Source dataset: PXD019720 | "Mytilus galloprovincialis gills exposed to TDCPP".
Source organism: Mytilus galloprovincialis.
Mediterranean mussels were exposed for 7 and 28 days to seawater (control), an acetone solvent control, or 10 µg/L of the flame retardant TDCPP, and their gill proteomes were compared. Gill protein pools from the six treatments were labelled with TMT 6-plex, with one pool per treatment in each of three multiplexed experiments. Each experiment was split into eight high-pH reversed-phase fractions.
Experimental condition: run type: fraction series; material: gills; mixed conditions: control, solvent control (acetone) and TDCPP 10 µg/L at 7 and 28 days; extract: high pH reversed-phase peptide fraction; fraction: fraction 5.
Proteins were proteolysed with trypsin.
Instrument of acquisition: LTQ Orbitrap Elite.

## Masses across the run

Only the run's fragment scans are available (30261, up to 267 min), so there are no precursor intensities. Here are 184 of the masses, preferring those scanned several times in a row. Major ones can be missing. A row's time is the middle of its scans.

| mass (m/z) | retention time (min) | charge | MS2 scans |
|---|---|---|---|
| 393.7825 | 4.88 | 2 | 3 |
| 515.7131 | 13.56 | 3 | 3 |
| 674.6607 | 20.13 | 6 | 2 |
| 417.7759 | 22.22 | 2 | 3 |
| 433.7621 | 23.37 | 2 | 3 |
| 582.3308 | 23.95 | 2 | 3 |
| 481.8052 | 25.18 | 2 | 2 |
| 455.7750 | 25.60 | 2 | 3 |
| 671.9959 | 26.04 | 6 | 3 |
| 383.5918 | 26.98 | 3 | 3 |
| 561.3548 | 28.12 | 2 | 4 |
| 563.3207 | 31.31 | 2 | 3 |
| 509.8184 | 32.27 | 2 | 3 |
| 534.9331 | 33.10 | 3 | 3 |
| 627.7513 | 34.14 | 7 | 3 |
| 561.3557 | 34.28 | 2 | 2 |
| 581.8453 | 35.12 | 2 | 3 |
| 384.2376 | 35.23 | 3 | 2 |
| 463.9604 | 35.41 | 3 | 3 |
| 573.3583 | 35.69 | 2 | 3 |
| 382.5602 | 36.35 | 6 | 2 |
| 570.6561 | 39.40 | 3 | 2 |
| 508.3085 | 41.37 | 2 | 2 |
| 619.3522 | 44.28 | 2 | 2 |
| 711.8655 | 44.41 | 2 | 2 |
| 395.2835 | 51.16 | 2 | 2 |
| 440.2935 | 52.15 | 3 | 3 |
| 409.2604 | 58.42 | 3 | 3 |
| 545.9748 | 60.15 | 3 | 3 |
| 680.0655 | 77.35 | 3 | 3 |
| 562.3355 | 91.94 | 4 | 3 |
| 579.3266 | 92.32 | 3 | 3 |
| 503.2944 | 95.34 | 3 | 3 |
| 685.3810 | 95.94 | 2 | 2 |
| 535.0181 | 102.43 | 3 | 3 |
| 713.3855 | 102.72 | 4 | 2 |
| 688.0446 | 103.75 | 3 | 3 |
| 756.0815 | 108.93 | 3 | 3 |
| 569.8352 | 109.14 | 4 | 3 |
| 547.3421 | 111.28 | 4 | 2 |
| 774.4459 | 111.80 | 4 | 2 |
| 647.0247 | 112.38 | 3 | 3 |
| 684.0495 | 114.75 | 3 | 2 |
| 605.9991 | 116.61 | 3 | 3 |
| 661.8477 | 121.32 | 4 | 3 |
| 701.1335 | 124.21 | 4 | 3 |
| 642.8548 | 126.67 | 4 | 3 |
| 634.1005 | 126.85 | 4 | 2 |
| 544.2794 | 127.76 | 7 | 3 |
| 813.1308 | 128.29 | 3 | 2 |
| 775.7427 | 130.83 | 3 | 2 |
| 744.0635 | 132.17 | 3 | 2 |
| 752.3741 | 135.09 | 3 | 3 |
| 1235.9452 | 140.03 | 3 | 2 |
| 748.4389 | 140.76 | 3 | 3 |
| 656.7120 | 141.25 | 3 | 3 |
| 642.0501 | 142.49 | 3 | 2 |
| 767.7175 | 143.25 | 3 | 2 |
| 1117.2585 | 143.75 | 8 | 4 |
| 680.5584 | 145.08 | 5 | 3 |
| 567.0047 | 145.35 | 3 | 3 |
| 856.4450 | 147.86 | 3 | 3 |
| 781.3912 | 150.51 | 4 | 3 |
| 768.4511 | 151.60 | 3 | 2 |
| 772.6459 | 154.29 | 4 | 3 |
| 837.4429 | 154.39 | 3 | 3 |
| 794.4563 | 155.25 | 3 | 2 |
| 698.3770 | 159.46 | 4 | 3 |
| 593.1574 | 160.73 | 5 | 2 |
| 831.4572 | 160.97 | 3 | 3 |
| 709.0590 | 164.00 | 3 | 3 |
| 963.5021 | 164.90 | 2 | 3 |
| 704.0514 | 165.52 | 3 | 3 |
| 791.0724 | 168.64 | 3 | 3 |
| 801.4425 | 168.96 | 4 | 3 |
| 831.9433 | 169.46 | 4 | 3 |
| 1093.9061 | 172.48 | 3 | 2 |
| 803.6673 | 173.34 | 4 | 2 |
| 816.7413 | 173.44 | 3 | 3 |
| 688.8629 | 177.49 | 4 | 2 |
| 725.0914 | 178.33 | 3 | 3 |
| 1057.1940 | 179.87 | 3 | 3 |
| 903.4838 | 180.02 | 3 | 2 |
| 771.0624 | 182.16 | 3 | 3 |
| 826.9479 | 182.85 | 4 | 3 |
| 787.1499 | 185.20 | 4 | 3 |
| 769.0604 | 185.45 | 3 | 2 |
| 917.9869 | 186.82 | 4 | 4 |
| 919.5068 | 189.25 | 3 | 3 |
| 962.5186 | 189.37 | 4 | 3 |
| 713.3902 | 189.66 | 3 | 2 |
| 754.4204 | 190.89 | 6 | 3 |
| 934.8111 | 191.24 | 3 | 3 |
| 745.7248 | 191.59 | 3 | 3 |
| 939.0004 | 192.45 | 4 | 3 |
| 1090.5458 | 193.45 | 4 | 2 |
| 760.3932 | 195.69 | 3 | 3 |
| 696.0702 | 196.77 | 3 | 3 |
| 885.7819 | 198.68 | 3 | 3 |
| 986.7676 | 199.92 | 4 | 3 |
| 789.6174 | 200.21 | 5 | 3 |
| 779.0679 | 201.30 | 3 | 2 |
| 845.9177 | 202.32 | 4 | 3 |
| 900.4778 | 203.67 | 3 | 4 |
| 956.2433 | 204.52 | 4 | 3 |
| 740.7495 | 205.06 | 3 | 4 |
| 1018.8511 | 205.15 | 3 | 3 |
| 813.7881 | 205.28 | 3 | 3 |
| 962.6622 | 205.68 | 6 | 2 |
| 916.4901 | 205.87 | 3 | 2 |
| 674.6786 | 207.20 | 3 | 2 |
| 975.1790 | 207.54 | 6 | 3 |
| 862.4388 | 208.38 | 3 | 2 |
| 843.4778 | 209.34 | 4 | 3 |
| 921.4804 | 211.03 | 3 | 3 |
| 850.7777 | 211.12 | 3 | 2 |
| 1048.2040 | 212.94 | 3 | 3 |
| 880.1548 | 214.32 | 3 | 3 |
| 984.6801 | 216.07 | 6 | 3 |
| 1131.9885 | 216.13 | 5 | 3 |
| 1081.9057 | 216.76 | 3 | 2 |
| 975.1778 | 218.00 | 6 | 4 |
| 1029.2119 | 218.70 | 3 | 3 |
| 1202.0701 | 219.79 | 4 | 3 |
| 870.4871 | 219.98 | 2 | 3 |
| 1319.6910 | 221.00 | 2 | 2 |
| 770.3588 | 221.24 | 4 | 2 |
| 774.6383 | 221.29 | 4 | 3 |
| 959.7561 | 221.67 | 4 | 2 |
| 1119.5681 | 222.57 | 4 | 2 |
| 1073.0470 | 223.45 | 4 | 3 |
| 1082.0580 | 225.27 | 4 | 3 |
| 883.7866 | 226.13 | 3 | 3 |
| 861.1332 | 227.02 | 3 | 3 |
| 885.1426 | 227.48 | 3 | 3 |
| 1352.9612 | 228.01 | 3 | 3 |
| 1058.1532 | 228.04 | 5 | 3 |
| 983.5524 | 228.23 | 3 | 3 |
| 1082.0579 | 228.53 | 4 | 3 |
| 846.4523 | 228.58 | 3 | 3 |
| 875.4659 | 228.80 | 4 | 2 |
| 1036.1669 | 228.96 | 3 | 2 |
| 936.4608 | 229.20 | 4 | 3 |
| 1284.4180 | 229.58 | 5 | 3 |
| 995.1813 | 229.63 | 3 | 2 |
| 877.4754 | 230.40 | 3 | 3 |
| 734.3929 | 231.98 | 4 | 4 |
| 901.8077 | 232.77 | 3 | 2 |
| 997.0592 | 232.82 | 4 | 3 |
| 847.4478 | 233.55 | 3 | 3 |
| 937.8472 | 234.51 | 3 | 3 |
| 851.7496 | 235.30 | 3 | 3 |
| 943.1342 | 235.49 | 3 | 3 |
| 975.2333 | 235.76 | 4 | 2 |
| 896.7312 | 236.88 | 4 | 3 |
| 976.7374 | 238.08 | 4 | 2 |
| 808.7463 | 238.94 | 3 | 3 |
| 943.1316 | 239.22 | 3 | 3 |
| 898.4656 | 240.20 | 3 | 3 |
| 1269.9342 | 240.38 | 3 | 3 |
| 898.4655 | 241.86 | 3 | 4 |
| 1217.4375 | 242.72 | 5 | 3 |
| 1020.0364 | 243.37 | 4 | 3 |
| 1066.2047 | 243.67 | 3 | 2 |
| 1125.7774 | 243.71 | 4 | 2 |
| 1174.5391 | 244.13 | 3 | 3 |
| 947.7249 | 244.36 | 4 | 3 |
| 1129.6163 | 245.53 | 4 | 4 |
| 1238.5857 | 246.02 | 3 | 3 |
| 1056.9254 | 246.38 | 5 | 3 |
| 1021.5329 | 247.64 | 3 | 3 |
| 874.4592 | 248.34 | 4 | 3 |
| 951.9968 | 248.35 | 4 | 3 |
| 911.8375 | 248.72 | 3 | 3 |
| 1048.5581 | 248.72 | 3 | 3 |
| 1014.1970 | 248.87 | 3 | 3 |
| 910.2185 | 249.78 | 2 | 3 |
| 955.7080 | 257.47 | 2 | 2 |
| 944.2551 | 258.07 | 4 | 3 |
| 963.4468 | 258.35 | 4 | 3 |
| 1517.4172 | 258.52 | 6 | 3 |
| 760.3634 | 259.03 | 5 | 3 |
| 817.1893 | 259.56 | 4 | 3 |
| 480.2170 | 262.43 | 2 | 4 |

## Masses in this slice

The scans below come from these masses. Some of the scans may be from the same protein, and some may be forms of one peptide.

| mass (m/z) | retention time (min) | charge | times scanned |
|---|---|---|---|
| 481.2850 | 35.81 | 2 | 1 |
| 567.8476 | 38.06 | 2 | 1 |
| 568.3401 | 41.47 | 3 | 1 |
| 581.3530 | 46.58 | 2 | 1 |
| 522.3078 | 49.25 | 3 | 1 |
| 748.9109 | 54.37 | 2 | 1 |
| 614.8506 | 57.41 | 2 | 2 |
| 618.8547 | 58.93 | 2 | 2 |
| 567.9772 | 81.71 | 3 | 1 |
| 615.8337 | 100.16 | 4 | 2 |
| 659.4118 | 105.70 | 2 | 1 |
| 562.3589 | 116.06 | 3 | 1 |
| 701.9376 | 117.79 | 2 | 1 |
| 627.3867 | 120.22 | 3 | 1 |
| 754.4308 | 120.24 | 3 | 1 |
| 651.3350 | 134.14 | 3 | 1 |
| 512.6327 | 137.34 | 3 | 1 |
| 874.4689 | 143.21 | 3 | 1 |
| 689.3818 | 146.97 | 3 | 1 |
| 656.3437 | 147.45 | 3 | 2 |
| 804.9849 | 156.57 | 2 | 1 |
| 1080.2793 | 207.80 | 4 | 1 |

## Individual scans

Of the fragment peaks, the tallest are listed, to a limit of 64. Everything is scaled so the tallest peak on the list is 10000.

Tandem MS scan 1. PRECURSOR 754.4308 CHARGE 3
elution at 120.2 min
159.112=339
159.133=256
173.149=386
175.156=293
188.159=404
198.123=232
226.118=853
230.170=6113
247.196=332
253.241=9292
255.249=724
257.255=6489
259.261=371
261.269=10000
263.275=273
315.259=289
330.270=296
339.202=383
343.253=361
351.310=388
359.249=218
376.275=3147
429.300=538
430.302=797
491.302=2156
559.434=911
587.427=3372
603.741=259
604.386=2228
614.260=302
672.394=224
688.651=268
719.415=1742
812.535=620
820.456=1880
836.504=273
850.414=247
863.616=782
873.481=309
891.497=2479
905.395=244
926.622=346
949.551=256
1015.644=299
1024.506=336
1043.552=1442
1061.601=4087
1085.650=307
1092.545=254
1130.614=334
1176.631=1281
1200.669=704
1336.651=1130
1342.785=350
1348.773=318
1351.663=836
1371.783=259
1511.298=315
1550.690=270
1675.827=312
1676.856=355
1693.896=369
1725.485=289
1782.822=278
Peptide call: (+229.16)-K(+229.16)PQLC(+57.02)N(+0.98)GLATDIDK(+229.16)
Probability correct: 99%
Source protein: Link domain-containing protein (MGAL_10B058414, A0A8B6BRW7)
Interpreted peaks:
  376.275 y1 +K(+229.16)
  491.302 y2 +D
  604.386 y3 +I
  719.415 y4 +D
  820.456 y5 +T
  891.497 y6 +A
  1061.601 y8 +GL
  1176.631 y9 +N(+0.98)
  1336.651 y10 +C(+57.02)
  587.427 b1 +(+229.16)-K(+229.16)
  812.535 b3 +PQ
  1085.650 b5 +LC(+57.02)
  1200.669 b6 +N(+0.98)
  359.249 y1-NH3
  873.481 y6-H2O
  559.434 a1
  339.202 internal PQL
  614.260 internal PQLC(+57.02)N(+0.98)
  230.170 intact tag

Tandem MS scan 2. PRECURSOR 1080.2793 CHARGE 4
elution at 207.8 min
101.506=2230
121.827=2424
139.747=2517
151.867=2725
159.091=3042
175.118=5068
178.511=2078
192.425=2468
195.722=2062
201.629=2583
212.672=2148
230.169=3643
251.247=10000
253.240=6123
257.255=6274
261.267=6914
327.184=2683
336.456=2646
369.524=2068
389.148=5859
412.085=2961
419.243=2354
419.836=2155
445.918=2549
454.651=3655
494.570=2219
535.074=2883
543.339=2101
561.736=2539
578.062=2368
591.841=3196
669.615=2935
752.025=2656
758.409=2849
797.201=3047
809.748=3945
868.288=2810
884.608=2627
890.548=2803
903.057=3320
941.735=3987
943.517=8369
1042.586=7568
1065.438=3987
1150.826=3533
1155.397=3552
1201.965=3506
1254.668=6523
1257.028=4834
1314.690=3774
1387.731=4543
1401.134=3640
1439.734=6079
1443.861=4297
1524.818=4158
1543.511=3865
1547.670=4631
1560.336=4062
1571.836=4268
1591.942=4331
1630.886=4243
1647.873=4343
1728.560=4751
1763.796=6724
Peptide call: (+229.16)-IMRPTDVPDQGLLC(+57.02)DLLWSDPDK(+229.16)ETMGWGENDR
Probability correct: 60%
Other contenders: another sequence or form (40%)
Source protein: Serine/threonine-protein phosphatase (MGAL_10B033404, A0A8B6EJ43), if the peptide is right
Interpreted peaks:
  175.118 y1 +R
  1065.438 y9
  1763.796 y13
  943.517 b6
  1042.586 b7 +V
  1254.668 b9 +PD
  1439.734 b11 +QG
  159.091 imm(W)
  230.169 intact tag

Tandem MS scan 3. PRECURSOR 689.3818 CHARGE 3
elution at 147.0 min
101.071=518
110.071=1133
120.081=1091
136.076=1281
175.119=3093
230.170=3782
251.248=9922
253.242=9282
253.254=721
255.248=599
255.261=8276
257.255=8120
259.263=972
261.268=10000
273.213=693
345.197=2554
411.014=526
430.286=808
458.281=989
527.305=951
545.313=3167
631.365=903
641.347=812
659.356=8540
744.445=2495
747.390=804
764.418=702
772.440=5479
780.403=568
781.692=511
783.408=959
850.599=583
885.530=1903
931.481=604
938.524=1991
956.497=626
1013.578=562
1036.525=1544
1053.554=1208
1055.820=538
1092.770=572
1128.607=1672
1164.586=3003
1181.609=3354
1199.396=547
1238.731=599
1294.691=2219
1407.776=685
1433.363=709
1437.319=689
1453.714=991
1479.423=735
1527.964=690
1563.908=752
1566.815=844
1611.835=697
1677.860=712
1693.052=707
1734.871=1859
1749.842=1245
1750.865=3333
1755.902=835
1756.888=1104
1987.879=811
Peptide call: (+229.16)-DLSNLIQDYK(+229.16)QDR
Probability correct: 99%
Source protein: Formin-binding protein 1 (MGAL_10B045185, A0A8B6GB63)
Interpreted peaks:
  175.119 y1 +R
  938.524 y5
  1053.554 y6 +D
  1181.609 y7 +Q
  1294.691 y8 +I
  1407.776 y9 +L
  345.197 b1 +(+229.16)-D
  458.281 b2 +L
  545.313 b3 +S
  659.356 b4 +N
  772.440 b5 +L
  885.530 b6 +I
  1013.578 b7 +Q
  1128.607 b8 +D
  1036.525 y6-NH3
  1164.586 y7-NH3
  527.305 b3-H2O
  641.347 b4-H2O
  430.286 a2
  631.365 a4
  744.445 a5
  764.418 internal QDYK(+229.16)
  101.071 imm(Q)
  136.076 imm(Y)
  230.170 intact tag

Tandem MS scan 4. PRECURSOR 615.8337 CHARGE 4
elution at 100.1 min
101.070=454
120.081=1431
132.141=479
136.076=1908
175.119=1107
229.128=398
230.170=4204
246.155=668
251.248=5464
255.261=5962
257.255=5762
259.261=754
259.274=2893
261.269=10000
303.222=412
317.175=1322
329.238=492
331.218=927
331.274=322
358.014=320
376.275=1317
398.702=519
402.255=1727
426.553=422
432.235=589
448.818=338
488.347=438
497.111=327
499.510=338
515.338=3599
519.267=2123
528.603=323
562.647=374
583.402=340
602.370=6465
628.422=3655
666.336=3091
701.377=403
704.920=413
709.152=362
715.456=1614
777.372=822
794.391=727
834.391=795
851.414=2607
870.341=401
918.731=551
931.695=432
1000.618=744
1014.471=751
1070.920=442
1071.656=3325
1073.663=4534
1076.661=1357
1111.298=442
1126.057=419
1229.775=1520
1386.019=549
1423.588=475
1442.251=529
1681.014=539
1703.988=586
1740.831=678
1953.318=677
Peptide call: (+229.16)-K(+229.16)K(+229.16)DEEEYGQFSWAR
Probability correct: 99%
Source protein: Formin-binding protein 1 (MGAL_10B045185, A0A8B6GB63)
Interpreted peaks:
  175.119 y1 +R
  246.155 y2 +A
  432.235 y3 +W
  519.267 y4 +S
  666.336 y5 +F
  794.391 y6 +Q
  851.414 y7 +G
  1014.471 y8 +Y
  229.128 y2-NH3
  777.372 y6-NH3
  834.391 y7-NH3
  101.070 imm(Q)
  120.081 imm(F)
  136.076 imm(Y)
  230.170 intact tag

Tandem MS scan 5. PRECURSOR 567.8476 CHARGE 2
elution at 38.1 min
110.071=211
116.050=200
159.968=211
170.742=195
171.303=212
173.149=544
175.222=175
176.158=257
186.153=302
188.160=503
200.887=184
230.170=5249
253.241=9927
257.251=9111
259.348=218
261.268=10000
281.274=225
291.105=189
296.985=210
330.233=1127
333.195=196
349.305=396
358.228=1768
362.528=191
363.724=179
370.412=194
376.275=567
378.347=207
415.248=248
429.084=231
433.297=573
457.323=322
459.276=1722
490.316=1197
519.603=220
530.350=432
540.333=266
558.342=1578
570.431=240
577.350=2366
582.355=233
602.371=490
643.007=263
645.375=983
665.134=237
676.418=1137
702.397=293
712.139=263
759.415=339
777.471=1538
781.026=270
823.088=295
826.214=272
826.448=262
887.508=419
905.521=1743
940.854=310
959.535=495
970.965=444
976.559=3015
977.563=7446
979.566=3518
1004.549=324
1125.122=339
Peptide call: (+229.16)-QTVSGGK(+229.16)
Probability correct: 99%
Source protein: Formin-binding protein 1 (MGAL_10B045185, A0A8B6GB63)
Interpreted peaks:
  376.275 y1 +K(+229.16)
  433.297 y2 +G
  490.316 y3 +G
  577.350 y4 +S
  676.418 y5 +V
  777.471 y6 +T
  358.228 b1 +(+229.16)-Q
  459.276 b2 +T
  558.342 b3 +V
  645.375 b4 +S
  702.397 b5 +G
  759.415 b6 +G
  540.333 b3-H2O
  330.233 a1
  530.350 a3
  230.170 intact tag

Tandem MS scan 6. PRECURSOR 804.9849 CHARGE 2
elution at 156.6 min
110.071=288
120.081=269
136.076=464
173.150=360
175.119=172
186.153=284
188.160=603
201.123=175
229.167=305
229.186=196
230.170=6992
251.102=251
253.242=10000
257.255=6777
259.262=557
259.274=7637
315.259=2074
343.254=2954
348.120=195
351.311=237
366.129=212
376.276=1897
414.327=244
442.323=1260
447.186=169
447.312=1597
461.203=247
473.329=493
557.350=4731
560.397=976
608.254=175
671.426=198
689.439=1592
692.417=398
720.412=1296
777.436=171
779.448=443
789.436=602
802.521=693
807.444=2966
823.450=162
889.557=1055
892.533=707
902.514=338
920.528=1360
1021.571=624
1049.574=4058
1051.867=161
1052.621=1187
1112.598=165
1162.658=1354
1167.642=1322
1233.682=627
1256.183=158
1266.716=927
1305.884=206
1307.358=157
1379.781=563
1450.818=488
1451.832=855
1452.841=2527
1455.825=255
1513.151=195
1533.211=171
Peptide call: (+229.16)-LVDYSIEIAK(+229.16)
Probability correct: 99%
Source protein: Link domain-containing protein (MGAL_10B058414, A0A8B6BRW7)
Interpreted peaks:
  376.276 y1 +K(+229.16)
  447.312 y2 +A
  560.397 y3 +I
  689.439 y4 +E
  802.521 y5 +I
  889.557 y6 +S
  1052.621 y7 +Y
  1167.642 y8 +D
  1266.716 y9 +V
  343.254 b1 +(+229.16)-L
  442.323 b2 +V
  557.350 b3 +D
  720.412 b4 +Y
  807.444 b5 +S
  920.528 b6 +I
  1049.574 b7 +E
  1162.658 b8 +I
  1233.682 b9 +A
  671.426 y4-H2O
  789.436 b5-H2O
  902.514 b6-H2O
  315.259 a1
  414.327 a2
  692.417 a4
  779.448 a5
  892.533 a6
  1021.571 a7
  201.123 internal SI
  251.102 internal YS
  348.120 internal DYS-H2O
  366.129 internal DYS
  136.076 imm(Y)
  230.170 intact tag

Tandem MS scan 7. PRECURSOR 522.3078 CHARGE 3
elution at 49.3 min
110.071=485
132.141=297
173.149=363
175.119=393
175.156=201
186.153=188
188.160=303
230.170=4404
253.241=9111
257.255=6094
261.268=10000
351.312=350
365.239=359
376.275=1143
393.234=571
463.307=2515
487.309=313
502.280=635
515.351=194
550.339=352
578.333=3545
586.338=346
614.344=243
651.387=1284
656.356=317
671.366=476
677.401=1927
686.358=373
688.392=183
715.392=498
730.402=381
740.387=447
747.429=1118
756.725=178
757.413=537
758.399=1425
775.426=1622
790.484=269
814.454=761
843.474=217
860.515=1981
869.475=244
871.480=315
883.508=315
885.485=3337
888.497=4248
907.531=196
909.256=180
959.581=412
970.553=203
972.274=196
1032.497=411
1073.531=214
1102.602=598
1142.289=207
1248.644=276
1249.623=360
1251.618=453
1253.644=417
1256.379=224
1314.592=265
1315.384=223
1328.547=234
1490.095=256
Peptide call: (+229.16)-RTGSGSIVDSK(+229.16)
Probability correct: 95%
Source protein: Uncharacterized protein (MGAL_10B054671, A0A8B6E647)
Interpreted peaks:
  376.275 y1 +K(+229.16)
  463.307 y2 +S
  578.333 y3 +D
  677.401 y4 +V
  790.484 y5 +I
  688.392 b5
  775.426 b6 +S
  1102.602 b9 +IVD
  502.280 y8-H2O++
  614.344 b4-NH3
  671.366 b5-NH3
  757.413 b6-H2O
  758.399 b6-NH3
  871.480 b7-NH3
  970.553 b8-NH3
  747.429 a6
  230.170 intact tag

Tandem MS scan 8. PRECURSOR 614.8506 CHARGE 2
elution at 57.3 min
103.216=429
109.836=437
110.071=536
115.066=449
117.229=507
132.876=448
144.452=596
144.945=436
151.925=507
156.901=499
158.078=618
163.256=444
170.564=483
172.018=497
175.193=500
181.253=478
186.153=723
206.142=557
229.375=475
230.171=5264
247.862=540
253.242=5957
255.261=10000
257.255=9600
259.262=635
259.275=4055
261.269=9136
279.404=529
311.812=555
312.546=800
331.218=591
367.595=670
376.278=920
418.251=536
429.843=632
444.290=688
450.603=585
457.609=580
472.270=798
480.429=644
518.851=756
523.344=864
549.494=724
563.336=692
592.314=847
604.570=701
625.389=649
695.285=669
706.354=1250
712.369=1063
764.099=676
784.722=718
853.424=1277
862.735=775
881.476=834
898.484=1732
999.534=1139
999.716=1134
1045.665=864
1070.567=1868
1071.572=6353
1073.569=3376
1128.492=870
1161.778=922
Peptide call: (+229.16)-TSSSNFK(+229.16)
Probability correct: 90%
Source protein: Link domain-containing protein (MGAL_10B058414, A0A8B6BRW7)
Interpreted peaks:
  376.278 y1 +K(+229.16)
  523.344 y2 +F
  898.484 y6
  331.218 b1 +(+229.16)-T
  418.251 b2 +S
  592.314 b4 +SS
  706.354 b5 +N
  853.424 b6 +F
  230.171 intact tag

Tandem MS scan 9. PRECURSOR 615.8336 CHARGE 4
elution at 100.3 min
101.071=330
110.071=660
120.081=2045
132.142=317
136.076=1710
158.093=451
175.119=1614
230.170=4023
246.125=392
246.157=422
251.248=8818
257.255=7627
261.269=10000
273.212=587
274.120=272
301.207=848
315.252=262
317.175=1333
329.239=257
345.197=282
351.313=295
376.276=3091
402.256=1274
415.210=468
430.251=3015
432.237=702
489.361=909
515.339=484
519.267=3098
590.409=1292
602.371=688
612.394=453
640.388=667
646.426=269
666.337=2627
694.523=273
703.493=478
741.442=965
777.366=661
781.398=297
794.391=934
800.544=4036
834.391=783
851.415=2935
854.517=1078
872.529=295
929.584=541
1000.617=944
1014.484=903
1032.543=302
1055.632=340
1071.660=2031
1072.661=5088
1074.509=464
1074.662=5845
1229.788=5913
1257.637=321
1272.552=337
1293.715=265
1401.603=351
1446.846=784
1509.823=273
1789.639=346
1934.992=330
Same precursor as scan 4 and at about the same time. The peaks in common include that scan's y1, y2, y3, y4, y5, y6, y7 and y8.
Peptide call: (+229.16)-K(+229.16)K(+229.16)DEEEYGQFSWAR
Probability correct: 99%
Source protein: Formin-binding protein 1 (MGAL_10B045185, A0A8B6GB63)
Interpreted peaks:
  175.119 y1 +R
  246.157 y2 +A
  432.237 y3 +W
  519.267 y4 +S
  666.337 y5 +F
  794.391 y6 +Q
  851.415 y7 +G
  1014.484 y8 +Y
  1272.552 y10 +EE
  1401.603 y11 +E
  1446.846 b6
  158.093 y1-NH3
  415.210 y3-NH3
  777.366 y6-NH3
  834.391 y7-NH3
  101.071 imm(Q)
  120.081 imm(F)
  136.076 imm(Y)
  230.170 intact tag

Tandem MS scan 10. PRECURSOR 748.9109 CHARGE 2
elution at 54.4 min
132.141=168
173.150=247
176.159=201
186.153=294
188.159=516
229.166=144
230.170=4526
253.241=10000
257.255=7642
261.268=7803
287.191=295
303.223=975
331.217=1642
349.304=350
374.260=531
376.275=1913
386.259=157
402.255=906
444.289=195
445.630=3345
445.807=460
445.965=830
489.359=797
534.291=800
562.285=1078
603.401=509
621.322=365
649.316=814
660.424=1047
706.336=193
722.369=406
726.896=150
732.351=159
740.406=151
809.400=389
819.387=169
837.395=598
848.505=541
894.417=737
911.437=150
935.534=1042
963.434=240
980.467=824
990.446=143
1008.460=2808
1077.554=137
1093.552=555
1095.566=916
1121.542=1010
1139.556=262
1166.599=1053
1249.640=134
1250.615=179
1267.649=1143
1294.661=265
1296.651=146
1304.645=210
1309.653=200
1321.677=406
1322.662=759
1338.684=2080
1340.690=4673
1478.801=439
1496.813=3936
Peptide call: (+229.16)-TAC(+57.02)STSGNIK(+229.16)
Probability correct: 99%
Source protein: Link domain-containing protein (MGAL_10B058414, A0A8B6BRW7)
Interpreted peaks:
  376.275 y1 +K(+229.16)
  489.359 y2 +I
  603.401 y3 +N
  660.424 y4 +G
  848.505 y6 +TS
  935.534 y7 +S
  1095.566 y8 +C(+57.02)
  1166.599 y9 +A
  331.217 b1 +(+229.16)-T
  402.255 b2 +A
  562.285 b3 +C(+57.02)
  649.316 b4 +S
  837.395 b6 +TS
  894.417 b7 +G
  1008.460 b8 +N
  1121.542 b9 +I
  1077.554 y8-H2O
  732.351 b5-H2O
  819.387 b6-H2O
  990.446 b8-H2O
  303.223 a1
  374.260 a2
  534.291 a3
  621.322 a4
  809.400 a6
  980.467 a8
  1093.552 a9
  1496.813 prec
  230.170 intact tag

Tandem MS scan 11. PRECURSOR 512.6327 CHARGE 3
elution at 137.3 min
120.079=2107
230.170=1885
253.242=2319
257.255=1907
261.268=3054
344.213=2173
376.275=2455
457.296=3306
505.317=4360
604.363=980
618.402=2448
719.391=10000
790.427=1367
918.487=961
Peptide call: (+229.16)-NLFDAQLEK(+229.16)
Probability correct: 99%
Source protein: Link domain-containing protein (MGAL_10B058414, A0A8B6BRW7)
Interpreted peaks:
  376.275 y1 +K(+229.16)
  505.317 y2 +E
  618.402 y3 +L
  344.213 b1 +(+229.16)-N
  457.296 b2 +L
  604.363 b3 +F
  719.391 b4 +D
  790.427 b5 +A
  918.487 b6 +Q
  120.079 imm(F)
  230.170 intact tag

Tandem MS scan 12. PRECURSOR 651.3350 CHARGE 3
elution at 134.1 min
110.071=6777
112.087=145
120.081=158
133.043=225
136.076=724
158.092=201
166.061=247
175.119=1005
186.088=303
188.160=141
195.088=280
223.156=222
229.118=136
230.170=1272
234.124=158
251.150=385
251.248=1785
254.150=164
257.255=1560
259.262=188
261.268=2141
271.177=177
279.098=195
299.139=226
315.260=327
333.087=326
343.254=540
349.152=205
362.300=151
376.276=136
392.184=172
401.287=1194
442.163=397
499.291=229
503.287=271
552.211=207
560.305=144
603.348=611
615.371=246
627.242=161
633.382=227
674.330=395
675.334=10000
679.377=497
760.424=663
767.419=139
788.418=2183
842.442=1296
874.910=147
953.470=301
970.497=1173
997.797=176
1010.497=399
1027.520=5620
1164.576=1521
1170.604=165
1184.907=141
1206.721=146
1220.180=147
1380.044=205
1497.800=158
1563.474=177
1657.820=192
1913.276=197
Peptide call: (+229.16)-IC(+57.02)GDIHGQYYDLLR
Probability correct: 99%
Source protein: Serine/threonine-protein phosphatase (MGAL_10B033404, A0A8B6EJ43)
Interpreted peaks:
  175.119 y1 +R
  401.287 y3 +LL
  679.377 y5 +YD
  842.442 y6 +Y
  970.497 y7 +Q
  1027.520 y8 +G
  1164.576 y9 +H
  343.254 b1 +(+229.16)-I
  503.287 b2 +C(+57.02)
  560.305 b3 +G
  675.334 b4 +D
  788.418 b5 +I
  158.092 y1-NH3
  271.177 y2-NH3
  499.291 y4-NH3
  953.470 y7-NH3
  1010.497 y8-NH3
  315.260 a1
  760.424 a5
  186.088 internal GQ
  195.088 internal HG
  223.156 internal IH-CO
  229.118 internal DI
  251.150 internal IH
  279.098 internal YD
  333.087 internal C(+57.02)GD
  349.152 internal GQY
  392.184 internal YDL
  442.163 internal YYD
  110.071 imm(H)
  112.087 imm(R-NH3)
  133.043 imm(C(cam))
  136.076 imm(Y)
  230.170 intact tag

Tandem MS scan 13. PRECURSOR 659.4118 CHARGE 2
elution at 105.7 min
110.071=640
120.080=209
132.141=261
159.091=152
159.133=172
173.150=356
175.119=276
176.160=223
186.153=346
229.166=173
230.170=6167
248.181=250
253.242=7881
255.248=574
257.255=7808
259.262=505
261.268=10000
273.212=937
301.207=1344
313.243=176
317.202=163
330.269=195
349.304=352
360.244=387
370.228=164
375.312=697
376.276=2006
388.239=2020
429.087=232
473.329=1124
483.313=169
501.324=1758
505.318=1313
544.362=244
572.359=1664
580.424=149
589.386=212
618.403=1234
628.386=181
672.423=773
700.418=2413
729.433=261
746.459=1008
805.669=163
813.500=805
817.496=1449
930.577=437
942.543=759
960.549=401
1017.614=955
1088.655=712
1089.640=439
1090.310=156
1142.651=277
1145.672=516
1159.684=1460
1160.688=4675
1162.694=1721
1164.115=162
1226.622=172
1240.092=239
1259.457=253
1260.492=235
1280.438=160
Peptide call: (+229.16)-ASLAQLEK(+229.16)
Probability correct: 99%
Source protein: Formin-binding protein 1 (MGAL_10B045185, A0A8B6GB63)
Interpreted peaks:
  376.276 y1 +K(+229.16)
  505.318 y2 +E
  618.403 y3 +L
  746.459 y4 +Q
  817.496 y5 +A
  930.577 y6 +L
  1017.614 y7 +S
  301.207 b1 +(+229.16)-A
  388.239 b2 +S
  501.324 b3 +L
  572.359 b4 +A
  700.418 b5 +Q
  813.500 b6 +L
  942.543 b7 +E
  729.433 y4-NH3
  370.228 b2-H2O
  483.313 b3-H2O
  273.212 a1
  360.244 a2
  473.329 a3
  544.362 a4
  672.423 a5
  230.170 intact tag

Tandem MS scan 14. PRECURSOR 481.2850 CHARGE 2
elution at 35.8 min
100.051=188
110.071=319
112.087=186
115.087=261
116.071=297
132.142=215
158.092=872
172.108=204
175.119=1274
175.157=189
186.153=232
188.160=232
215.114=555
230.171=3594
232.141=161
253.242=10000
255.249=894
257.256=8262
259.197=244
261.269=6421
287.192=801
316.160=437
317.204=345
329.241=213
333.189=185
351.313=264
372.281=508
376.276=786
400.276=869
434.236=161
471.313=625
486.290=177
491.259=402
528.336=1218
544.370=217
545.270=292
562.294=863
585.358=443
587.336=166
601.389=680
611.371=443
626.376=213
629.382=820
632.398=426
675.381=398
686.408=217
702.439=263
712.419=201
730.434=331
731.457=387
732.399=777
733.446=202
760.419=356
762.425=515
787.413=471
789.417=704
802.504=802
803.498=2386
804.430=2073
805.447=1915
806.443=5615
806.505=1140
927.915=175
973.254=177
Peptide call: (+229.16)-GITGATGR
Probability correct: 60%
Other contenders: another sequence or form (40%)
Source protein: Link domain-containing protein (MGAL_10B058414, A0A8B6BRW7), if the peptide is right
Interpreted peaks:
  175.119 y1 +R
  232.141 y2 +G
  333.189 y3 +T
  562.294 y6 +TGA
  675.381 y7 +I
  287.192 b1 +(+229.16)-G
  400.276 b2 +I
  629.382 b5 +TGA
  730.434 b6 +T
  158.092 y1-NH3
  215.114 y2-NH3
  316.160 y3-NH3
  545.270 y6-NH3
  611.371 b5-H2O
  712.419 b6-H2O
  259.197 a1
  372.281 a2
  601.389 a5
  702.439 a6
  112.087 imm(R-NH3)
  230.171 intact tag

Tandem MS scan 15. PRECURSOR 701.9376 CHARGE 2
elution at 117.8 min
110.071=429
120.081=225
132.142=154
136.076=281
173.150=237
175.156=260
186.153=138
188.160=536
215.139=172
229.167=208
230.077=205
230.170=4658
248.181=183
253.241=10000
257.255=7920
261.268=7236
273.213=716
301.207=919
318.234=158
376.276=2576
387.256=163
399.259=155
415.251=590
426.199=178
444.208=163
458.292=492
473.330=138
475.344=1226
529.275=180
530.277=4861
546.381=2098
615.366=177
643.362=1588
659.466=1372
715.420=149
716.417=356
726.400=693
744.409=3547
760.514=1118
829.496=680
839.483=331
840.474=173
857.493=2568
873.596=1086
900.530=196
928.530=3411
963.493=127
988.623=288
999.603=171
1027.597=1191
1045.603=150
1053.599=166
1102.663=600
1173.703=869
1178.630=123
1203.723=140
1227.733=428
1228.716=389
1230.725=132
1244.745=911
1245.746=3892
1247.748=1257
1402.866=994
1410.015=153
Peptide call: (+229.16)-ANDLTLAVK(+229.16)
Probability correct: 99%
Source protein: Link domain-containing protein (MGAL_10B058414, A0A8B6BRW7)
Interpreted peaks:
  376.276 y1 +K(+229.16)
  475.344 y2 +V
  546.381 y3 +A
  659.466 y4 +L
  760.514 y5 +T
  873.596 y6 +L
  988.623 y7 +D
  1102.663 y8 +N
  301.207 b1 +(+229.16)-A
  415.251 b2 +N
  530.277 b3 +D
  643.362 b4 +L
  744.409 b5 +T
  857.493 b6 +L
  928.530 b7 +A
  1027.597 b8 +V
  726.400 b5-H2O
  839.483 b6-H2O
  840.474 b6-NH3
  273.213 a1
  387.256 a2
  615.366 a4
  716.417 a5
  829.496 a6
  900.530 a7
  999.603 a8
  1402.866 prec
  215.139 internal LT
  230.077 internal ND
  399.259 internal LTLA
  444.208 internal NDLT
  230.170 intact tag

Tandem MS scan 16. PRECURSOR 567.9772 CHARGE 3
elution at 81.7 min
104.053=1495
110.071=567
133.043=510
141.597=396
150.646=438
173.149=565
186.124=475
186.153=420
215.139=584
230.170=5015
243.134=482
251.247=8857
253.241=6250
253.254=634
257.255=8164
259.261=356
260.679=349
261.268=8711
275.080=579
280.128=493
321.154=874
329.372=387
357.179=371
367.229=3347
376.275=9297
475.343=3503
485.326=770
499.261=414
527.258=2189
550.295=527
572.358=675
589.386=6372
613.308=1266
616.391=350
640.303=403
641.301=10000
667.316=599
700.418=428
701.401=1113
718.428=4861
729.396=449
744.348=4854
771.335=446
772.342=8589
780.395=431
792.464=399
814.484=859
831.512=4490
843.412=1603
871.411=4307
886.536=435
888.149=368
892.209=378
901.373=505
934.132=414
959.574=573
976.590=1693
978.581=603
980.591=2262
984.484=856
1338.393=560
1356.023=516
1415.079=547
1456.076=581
Peptide call: (+229.16)-HC(+57.02)NMVLENVK(+229.16)
Probability correct: 99%
Source protein: Small nuclear ribonucleoprotein Sm D2 (MGAL_10B054381, A0A8B6F648)
Interpreted peaks:
  376.275 y1 +K(+229.16)
  475.343 y2 +V
  589.386 y3 +N
  718.428 y4 +E
  831.512 y5 +L
  367.229 b1 +(+229.16)-H
  527.258 b2 +C(+57.02)
  641.301 b3 +N
  321.154 b3++
  772.342 b4 +M
  871.411 b5 +V
  984.484 b6 +L
  572.358 y3-NH3
  700.418 y4-H2O
  701.401 y4-NH3
  814.484 y5-NH3
  499.261 a2
  613.308 a3
  744.348 a4
  843.412 a5
  215.139 internal LE-CO
  243.134 internal LE
  275.080 internal C(+57.02)N
  357.179 internal LEN
  104.053 imm(M)
  110.071 imm(H)
  133.043 imm(C(cam))
  230.170 intact tag

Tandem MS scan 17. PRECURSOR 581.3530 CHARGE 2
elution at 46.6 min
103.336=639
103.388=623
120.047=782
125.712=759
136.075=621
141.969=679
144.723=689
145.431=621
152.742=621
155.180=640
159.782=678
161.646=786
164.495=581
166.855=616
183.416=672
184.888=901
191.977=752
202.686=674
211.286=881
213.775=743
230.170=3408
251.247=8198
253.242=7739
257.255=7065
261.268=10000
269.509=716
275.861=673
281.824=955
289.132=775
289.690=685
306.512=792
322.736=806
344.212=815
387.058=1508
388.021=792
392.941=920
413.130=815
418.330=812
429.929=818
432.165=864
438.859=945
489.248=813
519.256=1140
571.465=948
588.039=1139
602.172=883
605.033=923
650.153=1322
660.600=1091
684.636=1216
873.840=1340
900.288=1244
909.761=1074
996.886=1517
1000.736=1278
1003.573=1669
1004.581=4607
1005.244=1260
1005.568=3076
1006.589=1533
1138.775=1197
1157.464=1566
Peptide call: unassigned

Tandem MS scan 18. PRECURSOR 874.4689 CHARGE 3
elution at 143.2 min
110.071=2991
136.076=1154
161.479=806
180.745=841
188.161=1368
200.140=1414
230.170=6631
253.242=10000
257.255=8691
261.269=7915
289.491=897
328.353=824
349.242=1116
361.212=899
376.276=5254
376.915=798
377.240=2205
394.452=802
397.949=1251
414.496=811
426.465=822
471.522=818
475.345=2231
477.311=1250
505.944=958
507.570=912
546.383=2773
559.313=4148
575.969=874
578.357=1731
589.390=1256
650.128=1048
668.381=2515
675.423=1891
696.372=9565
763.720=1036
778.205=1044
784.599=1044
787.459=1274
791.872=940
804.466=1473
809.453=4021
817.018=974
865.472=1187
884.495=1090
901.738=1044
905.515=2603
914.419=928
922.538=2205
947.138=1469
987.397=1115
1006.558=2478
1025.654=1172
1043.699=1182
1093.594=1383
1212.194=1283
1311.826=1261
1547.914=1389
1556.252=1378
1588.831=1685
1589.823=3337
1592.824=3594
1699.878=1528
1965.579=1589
Peptide call: (+229.16)-MPTHIINLYDTSTAEETVK(+229.16)
Probability correct: 99%
Source protein: Link domain-containing protein (MGAL_10B058414, A0A8B6BRW7)
Interpreted peaks:
  376.276 y1 +K(+229.16)
  475.345 y2 +V
  905.515 y6
  1006.558 y7 +T
  1093.594 y8 +S
  361.212 b1 +(+229.16)-M
  559.313 b3 +PT
  696.372 b4 +H
  809.453 b5 +I
  922.538 b6 +I
  110.071 imm(H)
  136.076 imm(Y)
  230.170 intact tag

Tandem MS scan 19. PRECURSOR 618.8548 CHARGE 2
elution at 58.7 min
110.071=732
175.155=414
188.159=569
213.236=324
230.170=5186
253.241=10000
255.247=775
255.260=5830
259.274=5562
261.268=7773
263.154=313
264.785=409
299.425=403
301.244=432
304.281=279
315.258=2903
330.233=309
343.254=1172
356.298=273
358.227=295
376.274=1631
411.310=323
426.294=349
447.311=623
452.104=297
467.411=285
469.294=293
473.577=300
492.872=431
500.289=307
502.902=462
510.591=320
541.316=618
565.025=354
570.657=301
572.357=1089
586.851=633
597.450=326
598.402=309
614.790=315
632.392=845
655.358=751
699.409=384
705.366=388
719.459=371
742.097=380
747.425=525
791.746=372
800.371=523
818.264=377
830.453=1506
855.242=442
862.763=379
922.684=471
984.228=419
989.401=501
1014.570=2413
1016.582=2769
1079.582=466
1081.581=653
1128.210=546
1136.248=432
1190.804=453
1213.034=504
Peptide call: (+229.16)-IM(+15.99)DNAAK(+229.16)
Probability correct: 70%
Other contenders: another sequence or form (30%)
Source protein: Link domain-containing protein (MGAL_10B058414, A0A8B6BRW7), if the peptide is right
Interpreted peaks:
  376.274 y1 +K(+229.16)
  447.311 y2 +A
  632.392 y4 +NA
  747.425 y5 +D
  343.254 b1 +(+229.16)-I
  830.453 y6-CH4SO
  426.294 b2-CH4SO
  541.316 b3-CH4SO
  655.358 b4-CH4SO
  315.258 a1
  586.851 prec-CH4SO++
  230.170 intact tag

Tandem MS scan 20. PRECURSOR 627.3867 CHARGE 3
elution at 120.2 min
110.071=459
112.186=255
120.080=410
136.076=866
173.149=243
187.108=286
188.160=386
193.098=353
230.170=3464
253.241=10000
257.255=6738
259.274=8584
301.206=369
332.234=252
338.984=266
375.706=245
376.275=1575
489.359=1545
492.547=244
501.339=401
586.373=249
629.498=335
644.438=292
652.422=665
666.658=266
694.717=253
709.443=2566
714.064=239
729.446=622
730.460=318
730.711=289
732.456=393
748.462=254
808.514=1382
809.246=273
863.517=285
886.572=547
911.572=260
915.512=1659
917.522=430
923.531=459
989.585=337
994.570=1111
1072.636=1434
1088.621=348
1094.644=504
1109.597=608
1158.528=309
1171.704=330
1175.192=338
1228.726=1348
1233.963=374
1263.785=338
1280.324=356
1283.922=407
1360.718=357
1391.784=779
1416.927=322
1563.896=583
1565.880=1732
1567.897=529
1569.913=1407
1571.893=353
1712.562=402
Peptide call: (+229.16)-AK(+229.16)LDADVGYLK(+229.16)
Probability correct: 99%
Source protein: Link domain-containing protein (MGAL_10B058414, A0A8B6BRW7)
Interpreted peaks:
  376.275 y1 +K(+229.16)
  489.359 y2 +L
  652.422 y3 +Y
  709.443 y4 +G
  808.514 y5 +V
  923.531 y6 +D
  994.570 y7 +A
  1109.597 y8 +D
  301.206 b1 +(+229.16)-A
  886.572 b4 +K(+229.16)LD
  1072.636 b6 +AD
  1171.704 b7 +V
  1228.726 b8 +G
  1391.784 b9 +Y
  586.373 internal K(+229.16)LD
  136.076 imm(Y)
  230.170 intact tag

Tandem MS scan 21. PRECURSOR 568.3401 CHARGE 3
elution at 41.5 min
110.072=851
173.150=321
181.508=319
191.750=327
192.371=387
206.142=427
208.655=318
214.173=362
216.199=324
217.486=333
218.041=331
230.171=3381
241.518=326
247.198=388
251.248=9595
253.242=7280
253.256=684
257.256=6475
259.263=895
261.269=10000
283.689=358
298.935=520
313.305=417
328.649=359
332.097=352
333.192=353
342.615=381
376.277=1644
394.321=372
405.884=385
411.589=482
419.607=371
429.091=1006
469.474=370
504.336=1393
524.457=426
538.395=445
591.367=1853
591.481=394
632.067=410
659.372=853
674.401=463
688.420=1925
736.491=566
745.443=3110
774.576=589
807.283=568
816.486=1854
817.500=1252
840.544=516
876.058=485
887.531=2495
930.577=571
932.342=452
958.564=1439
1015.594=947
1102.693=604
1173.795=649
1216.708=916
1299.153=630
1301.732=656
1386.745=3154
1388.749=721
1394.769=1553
Peptide call: (+229.16)-K(+229.16)GGDAAGPSQK(+229.16)
Probability correct: 99%
Source protein: Poly [ADP-ribose] polymerase (MGAL_10B060864, A0A8B6H758)
Interpreted peaks:
  376.277 y1 +K(+229.16)
  504.336 y2 +Q
  591.367 y3 +S
  688.420 y4 +P
  745.443 y5 +G
  887.531 b5
  958.564 b6 +A
  1015.594 b7 +G
  930.577 a6
  230.171 intact tag

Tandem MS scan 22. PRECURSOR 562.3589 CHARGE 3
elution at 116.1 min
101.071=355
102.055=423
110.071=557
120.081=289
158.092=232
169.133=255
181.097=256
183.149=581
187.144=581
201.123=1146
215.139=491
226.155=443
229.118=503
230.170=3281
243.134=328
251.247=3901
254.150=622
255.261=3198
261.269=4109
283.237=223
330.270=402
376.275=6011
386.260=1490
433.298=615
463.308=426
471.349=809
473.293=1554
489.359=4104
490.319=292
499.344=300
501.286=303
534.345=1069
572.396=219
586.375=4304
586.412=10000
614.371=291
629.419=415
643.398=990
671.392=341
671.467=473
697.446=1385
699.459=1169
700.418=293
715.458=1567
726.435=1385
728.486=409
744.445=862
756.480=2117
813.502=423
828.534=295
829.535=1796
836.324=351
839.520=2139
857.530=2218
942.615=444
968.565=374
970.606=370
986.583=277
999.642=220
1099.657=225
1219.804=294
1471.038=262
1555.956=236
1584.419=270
Peptide call: (+229.16)-FARPRLEPLK(+229.16)
Probability correct: 65%
Other contenders: another sequence or form (35%)
Source protein: Reverse transcriptase domain-containing protein (MGAL_10B035881, A0A8B6EFQ7), if the peptide is right
Interpreted peaks:
  376.275 y1 +K(+229.16)
  489.359 y2 +L
  586.412 y3 +P
  715.458 y4 +E
  828.534 y5 +L
  857.530 b5
  970.606 b6 +L
  1099.657 b7 +E
  471.349 y2-H2O
  697.446 y4-H2O
  839.520 b5-H2O
  829.535 a5
  942.615 a6
  215.139 internal LE-CO
  243.134 internal LE
  102.055 imm(E)
  120.081 imm(F)
  230.170 intact tag

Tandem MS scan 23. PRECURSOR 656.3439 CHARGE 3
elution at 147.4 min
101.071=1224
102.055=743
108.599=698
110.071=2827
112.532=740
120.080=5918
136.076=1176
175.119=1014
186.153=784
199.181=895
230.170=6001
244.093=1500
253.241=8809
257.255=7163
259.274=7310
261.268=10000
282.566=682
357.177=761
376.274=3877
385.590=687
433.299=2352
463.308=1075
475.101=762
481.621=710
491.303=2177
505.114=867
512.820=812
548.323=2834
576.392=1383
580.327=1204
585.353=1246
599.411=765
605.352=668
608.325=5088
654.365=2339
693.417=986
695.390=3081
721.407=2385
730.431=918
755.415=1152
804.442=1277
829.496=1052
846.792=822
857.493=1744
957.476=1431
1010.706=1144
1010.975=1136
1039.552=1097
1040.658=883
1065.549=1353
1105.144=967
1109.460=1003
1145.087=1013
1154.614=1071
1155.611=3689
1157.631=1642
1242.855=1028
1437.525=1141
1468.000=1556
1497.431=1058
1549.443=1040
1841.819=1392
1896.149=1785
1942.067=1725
Peptide call: (+229.16)-FSGSITENFTYDK(+229.16)
Probability correct: 95%
Source protein: Link domain-containing protein (MGAL_10B058414, A0A8B6BRW7)
Interpreted peaks:
  376.274 y1 +K(+229.16)
  491.303 y2 +D
  654.365 y3 +Y
  755.415 y4 +T
  608.325 b4
  721.407 b5 +I
  1065.549 b8 +TEN
  804.442 b6-H2O
  580.327 a4
  693.417 a5
  102.055 imm(E)
  120.080 imm(F)
  136.076 imm(Y)
  230.170 intact tag

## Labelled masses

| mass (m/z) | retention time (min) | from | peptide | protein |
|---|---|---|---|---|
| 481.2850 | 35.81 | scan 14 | (+229.16)-GITGATGR (uncertain) | Link domain-containing protein (A0A8B6BRW7), if the peptide is right |
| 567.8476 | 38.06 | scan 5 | (+229.16)-QTVSGGK(+229.16) | Formin-binding protein 1 (A0A8B6GB63) |
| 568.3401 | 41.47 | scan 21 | (+229.16)-K(+229.16)GGDAAGPSQK(+229.16) | Poly [ADP-ribose] polymerase (A0A8B6H758) |
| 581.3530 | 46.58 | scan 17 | unknown | - |
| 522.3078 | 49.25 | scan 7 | (+229.16)-RTGSGSIVDSK(+229.16) | Uncharacterized protein (A0A8B6E647) |
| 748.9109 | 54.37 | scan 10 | (+229.16)-TAC(+57.02)STSGNIK(+229.16) | Link domain-containing protein (A0A8B6BRW7) |
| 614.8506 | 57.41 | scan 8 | (+229.16)-TSSSNFK(+229.16) | Link domain-containing protein (A0A8B6BRW7) |
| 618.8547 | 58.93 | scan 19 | (+229.16)-IM(+15.99)DNAAK(+229.16) (uncertain) | Link domain-containing protein (A0A8B6BRW7), if the peptide is right |
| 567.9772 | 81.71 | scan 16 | (+229.16)-HC(+57.02)NMVLENVK(+229.16) | Small nuclear ribonucleoprotein Sm D2 (A0A8B6F648) |
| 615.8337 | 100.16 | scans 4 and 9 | (+229.16)-K(+229.16)K(+229.16)DEEEYGQFSWAR | Formin-binding protein 1 (A0A8B6GB63) |
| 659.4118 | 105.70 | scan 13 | (+229.16)-ASLAQLEK(+229.16) | Formin-binding protein 1 (A0A8B6GB63) |
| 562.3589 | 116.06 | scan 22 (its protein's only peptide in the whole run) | (+229.16)-FARPRLEPLK(+229.16) (uncertain) | Reverse transcriptase domain-containing protein (A0A8B6EFQ7), if the peptide is right (rests on one peptide) |
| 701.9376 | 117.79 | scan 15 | (+229.16)-ANDLTLAVK(+229.16) | Link domain-containing protein (A0A8B6BRW7) |
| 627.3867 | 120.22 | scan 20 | (+229.16)-AK(+229.16)LDADVGYLK(+229.16) | Link domain-containing protein (A0A8B6BRW7) |
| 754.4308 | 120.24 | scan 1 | (+229.16)-K(+229.16)PQLC(+57.02)N(+0.98)GLATDIDK(+229.16) | Link domain-containing protein (A0A8B6BRW7) |
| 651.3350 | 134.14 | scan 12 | (+229.16)-IC(+57.02)GDIHGQYYDLLR | Serine/threonine-protein phosphatase (A0A8B6EJ43) |
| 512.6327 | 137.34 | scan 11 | (+229.16)-NLFDAQLEK(+229.16) | Link domain-containing protein (A0A8B6BRW7) |
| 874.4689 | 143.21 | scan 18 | (+229.16)-MPTHIINLYDTSTAEETVK(+229.16) | Link domain-containing protein (A0A8B6BRW7) |
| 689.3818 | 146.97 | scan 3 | (+229.16)-DLSNLIQDYK(+229.16)QDR | Formin-binding protein 1 (A0A8B6GB63) |
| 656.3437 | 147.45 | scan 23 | (+229.16)-FSGSITENFTYDK(+229.16) | Link domain-containing protein (A0A8B6BRW7) |
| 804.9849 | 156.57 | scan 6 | (+229.16)-LVDYSIEIAK(+229.16) | Link domain-containing protein (A0A8B6BRW7) |
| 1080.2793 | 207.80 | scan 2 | (+229.16)-IMRPTDVPDQGLLC(+57.02)DLLWSDPDK(+229.16)ETMGWGENDR (uncertain) | Serine/threonine-protein phosphatase (A0A8B6EJ43), if the peptide is right |

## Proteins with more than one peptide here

- Scans 1, 6, 8, 10, 11, 15, 18, 20 and 23: 9 peptides of Link domain-containing protein (MGAL_10B058414, A0A8B6BRW7). These scans cover residues 53-61, 233-239, 256-274, 290-298, 414-424, 517-526, 712-725, 995-1007 and 1059-1068 of its 1078 residues. Scans 14 and 19 may belong here too.
- Scans 3, 4, 5, 9 and 13: 4 peptides of Formin-binding protein 1 (MGAL_10B045185, A0A8B6GB63). These scans cover residues 70-83, 113-125, 141-148 and 329-335 of its 591 residues.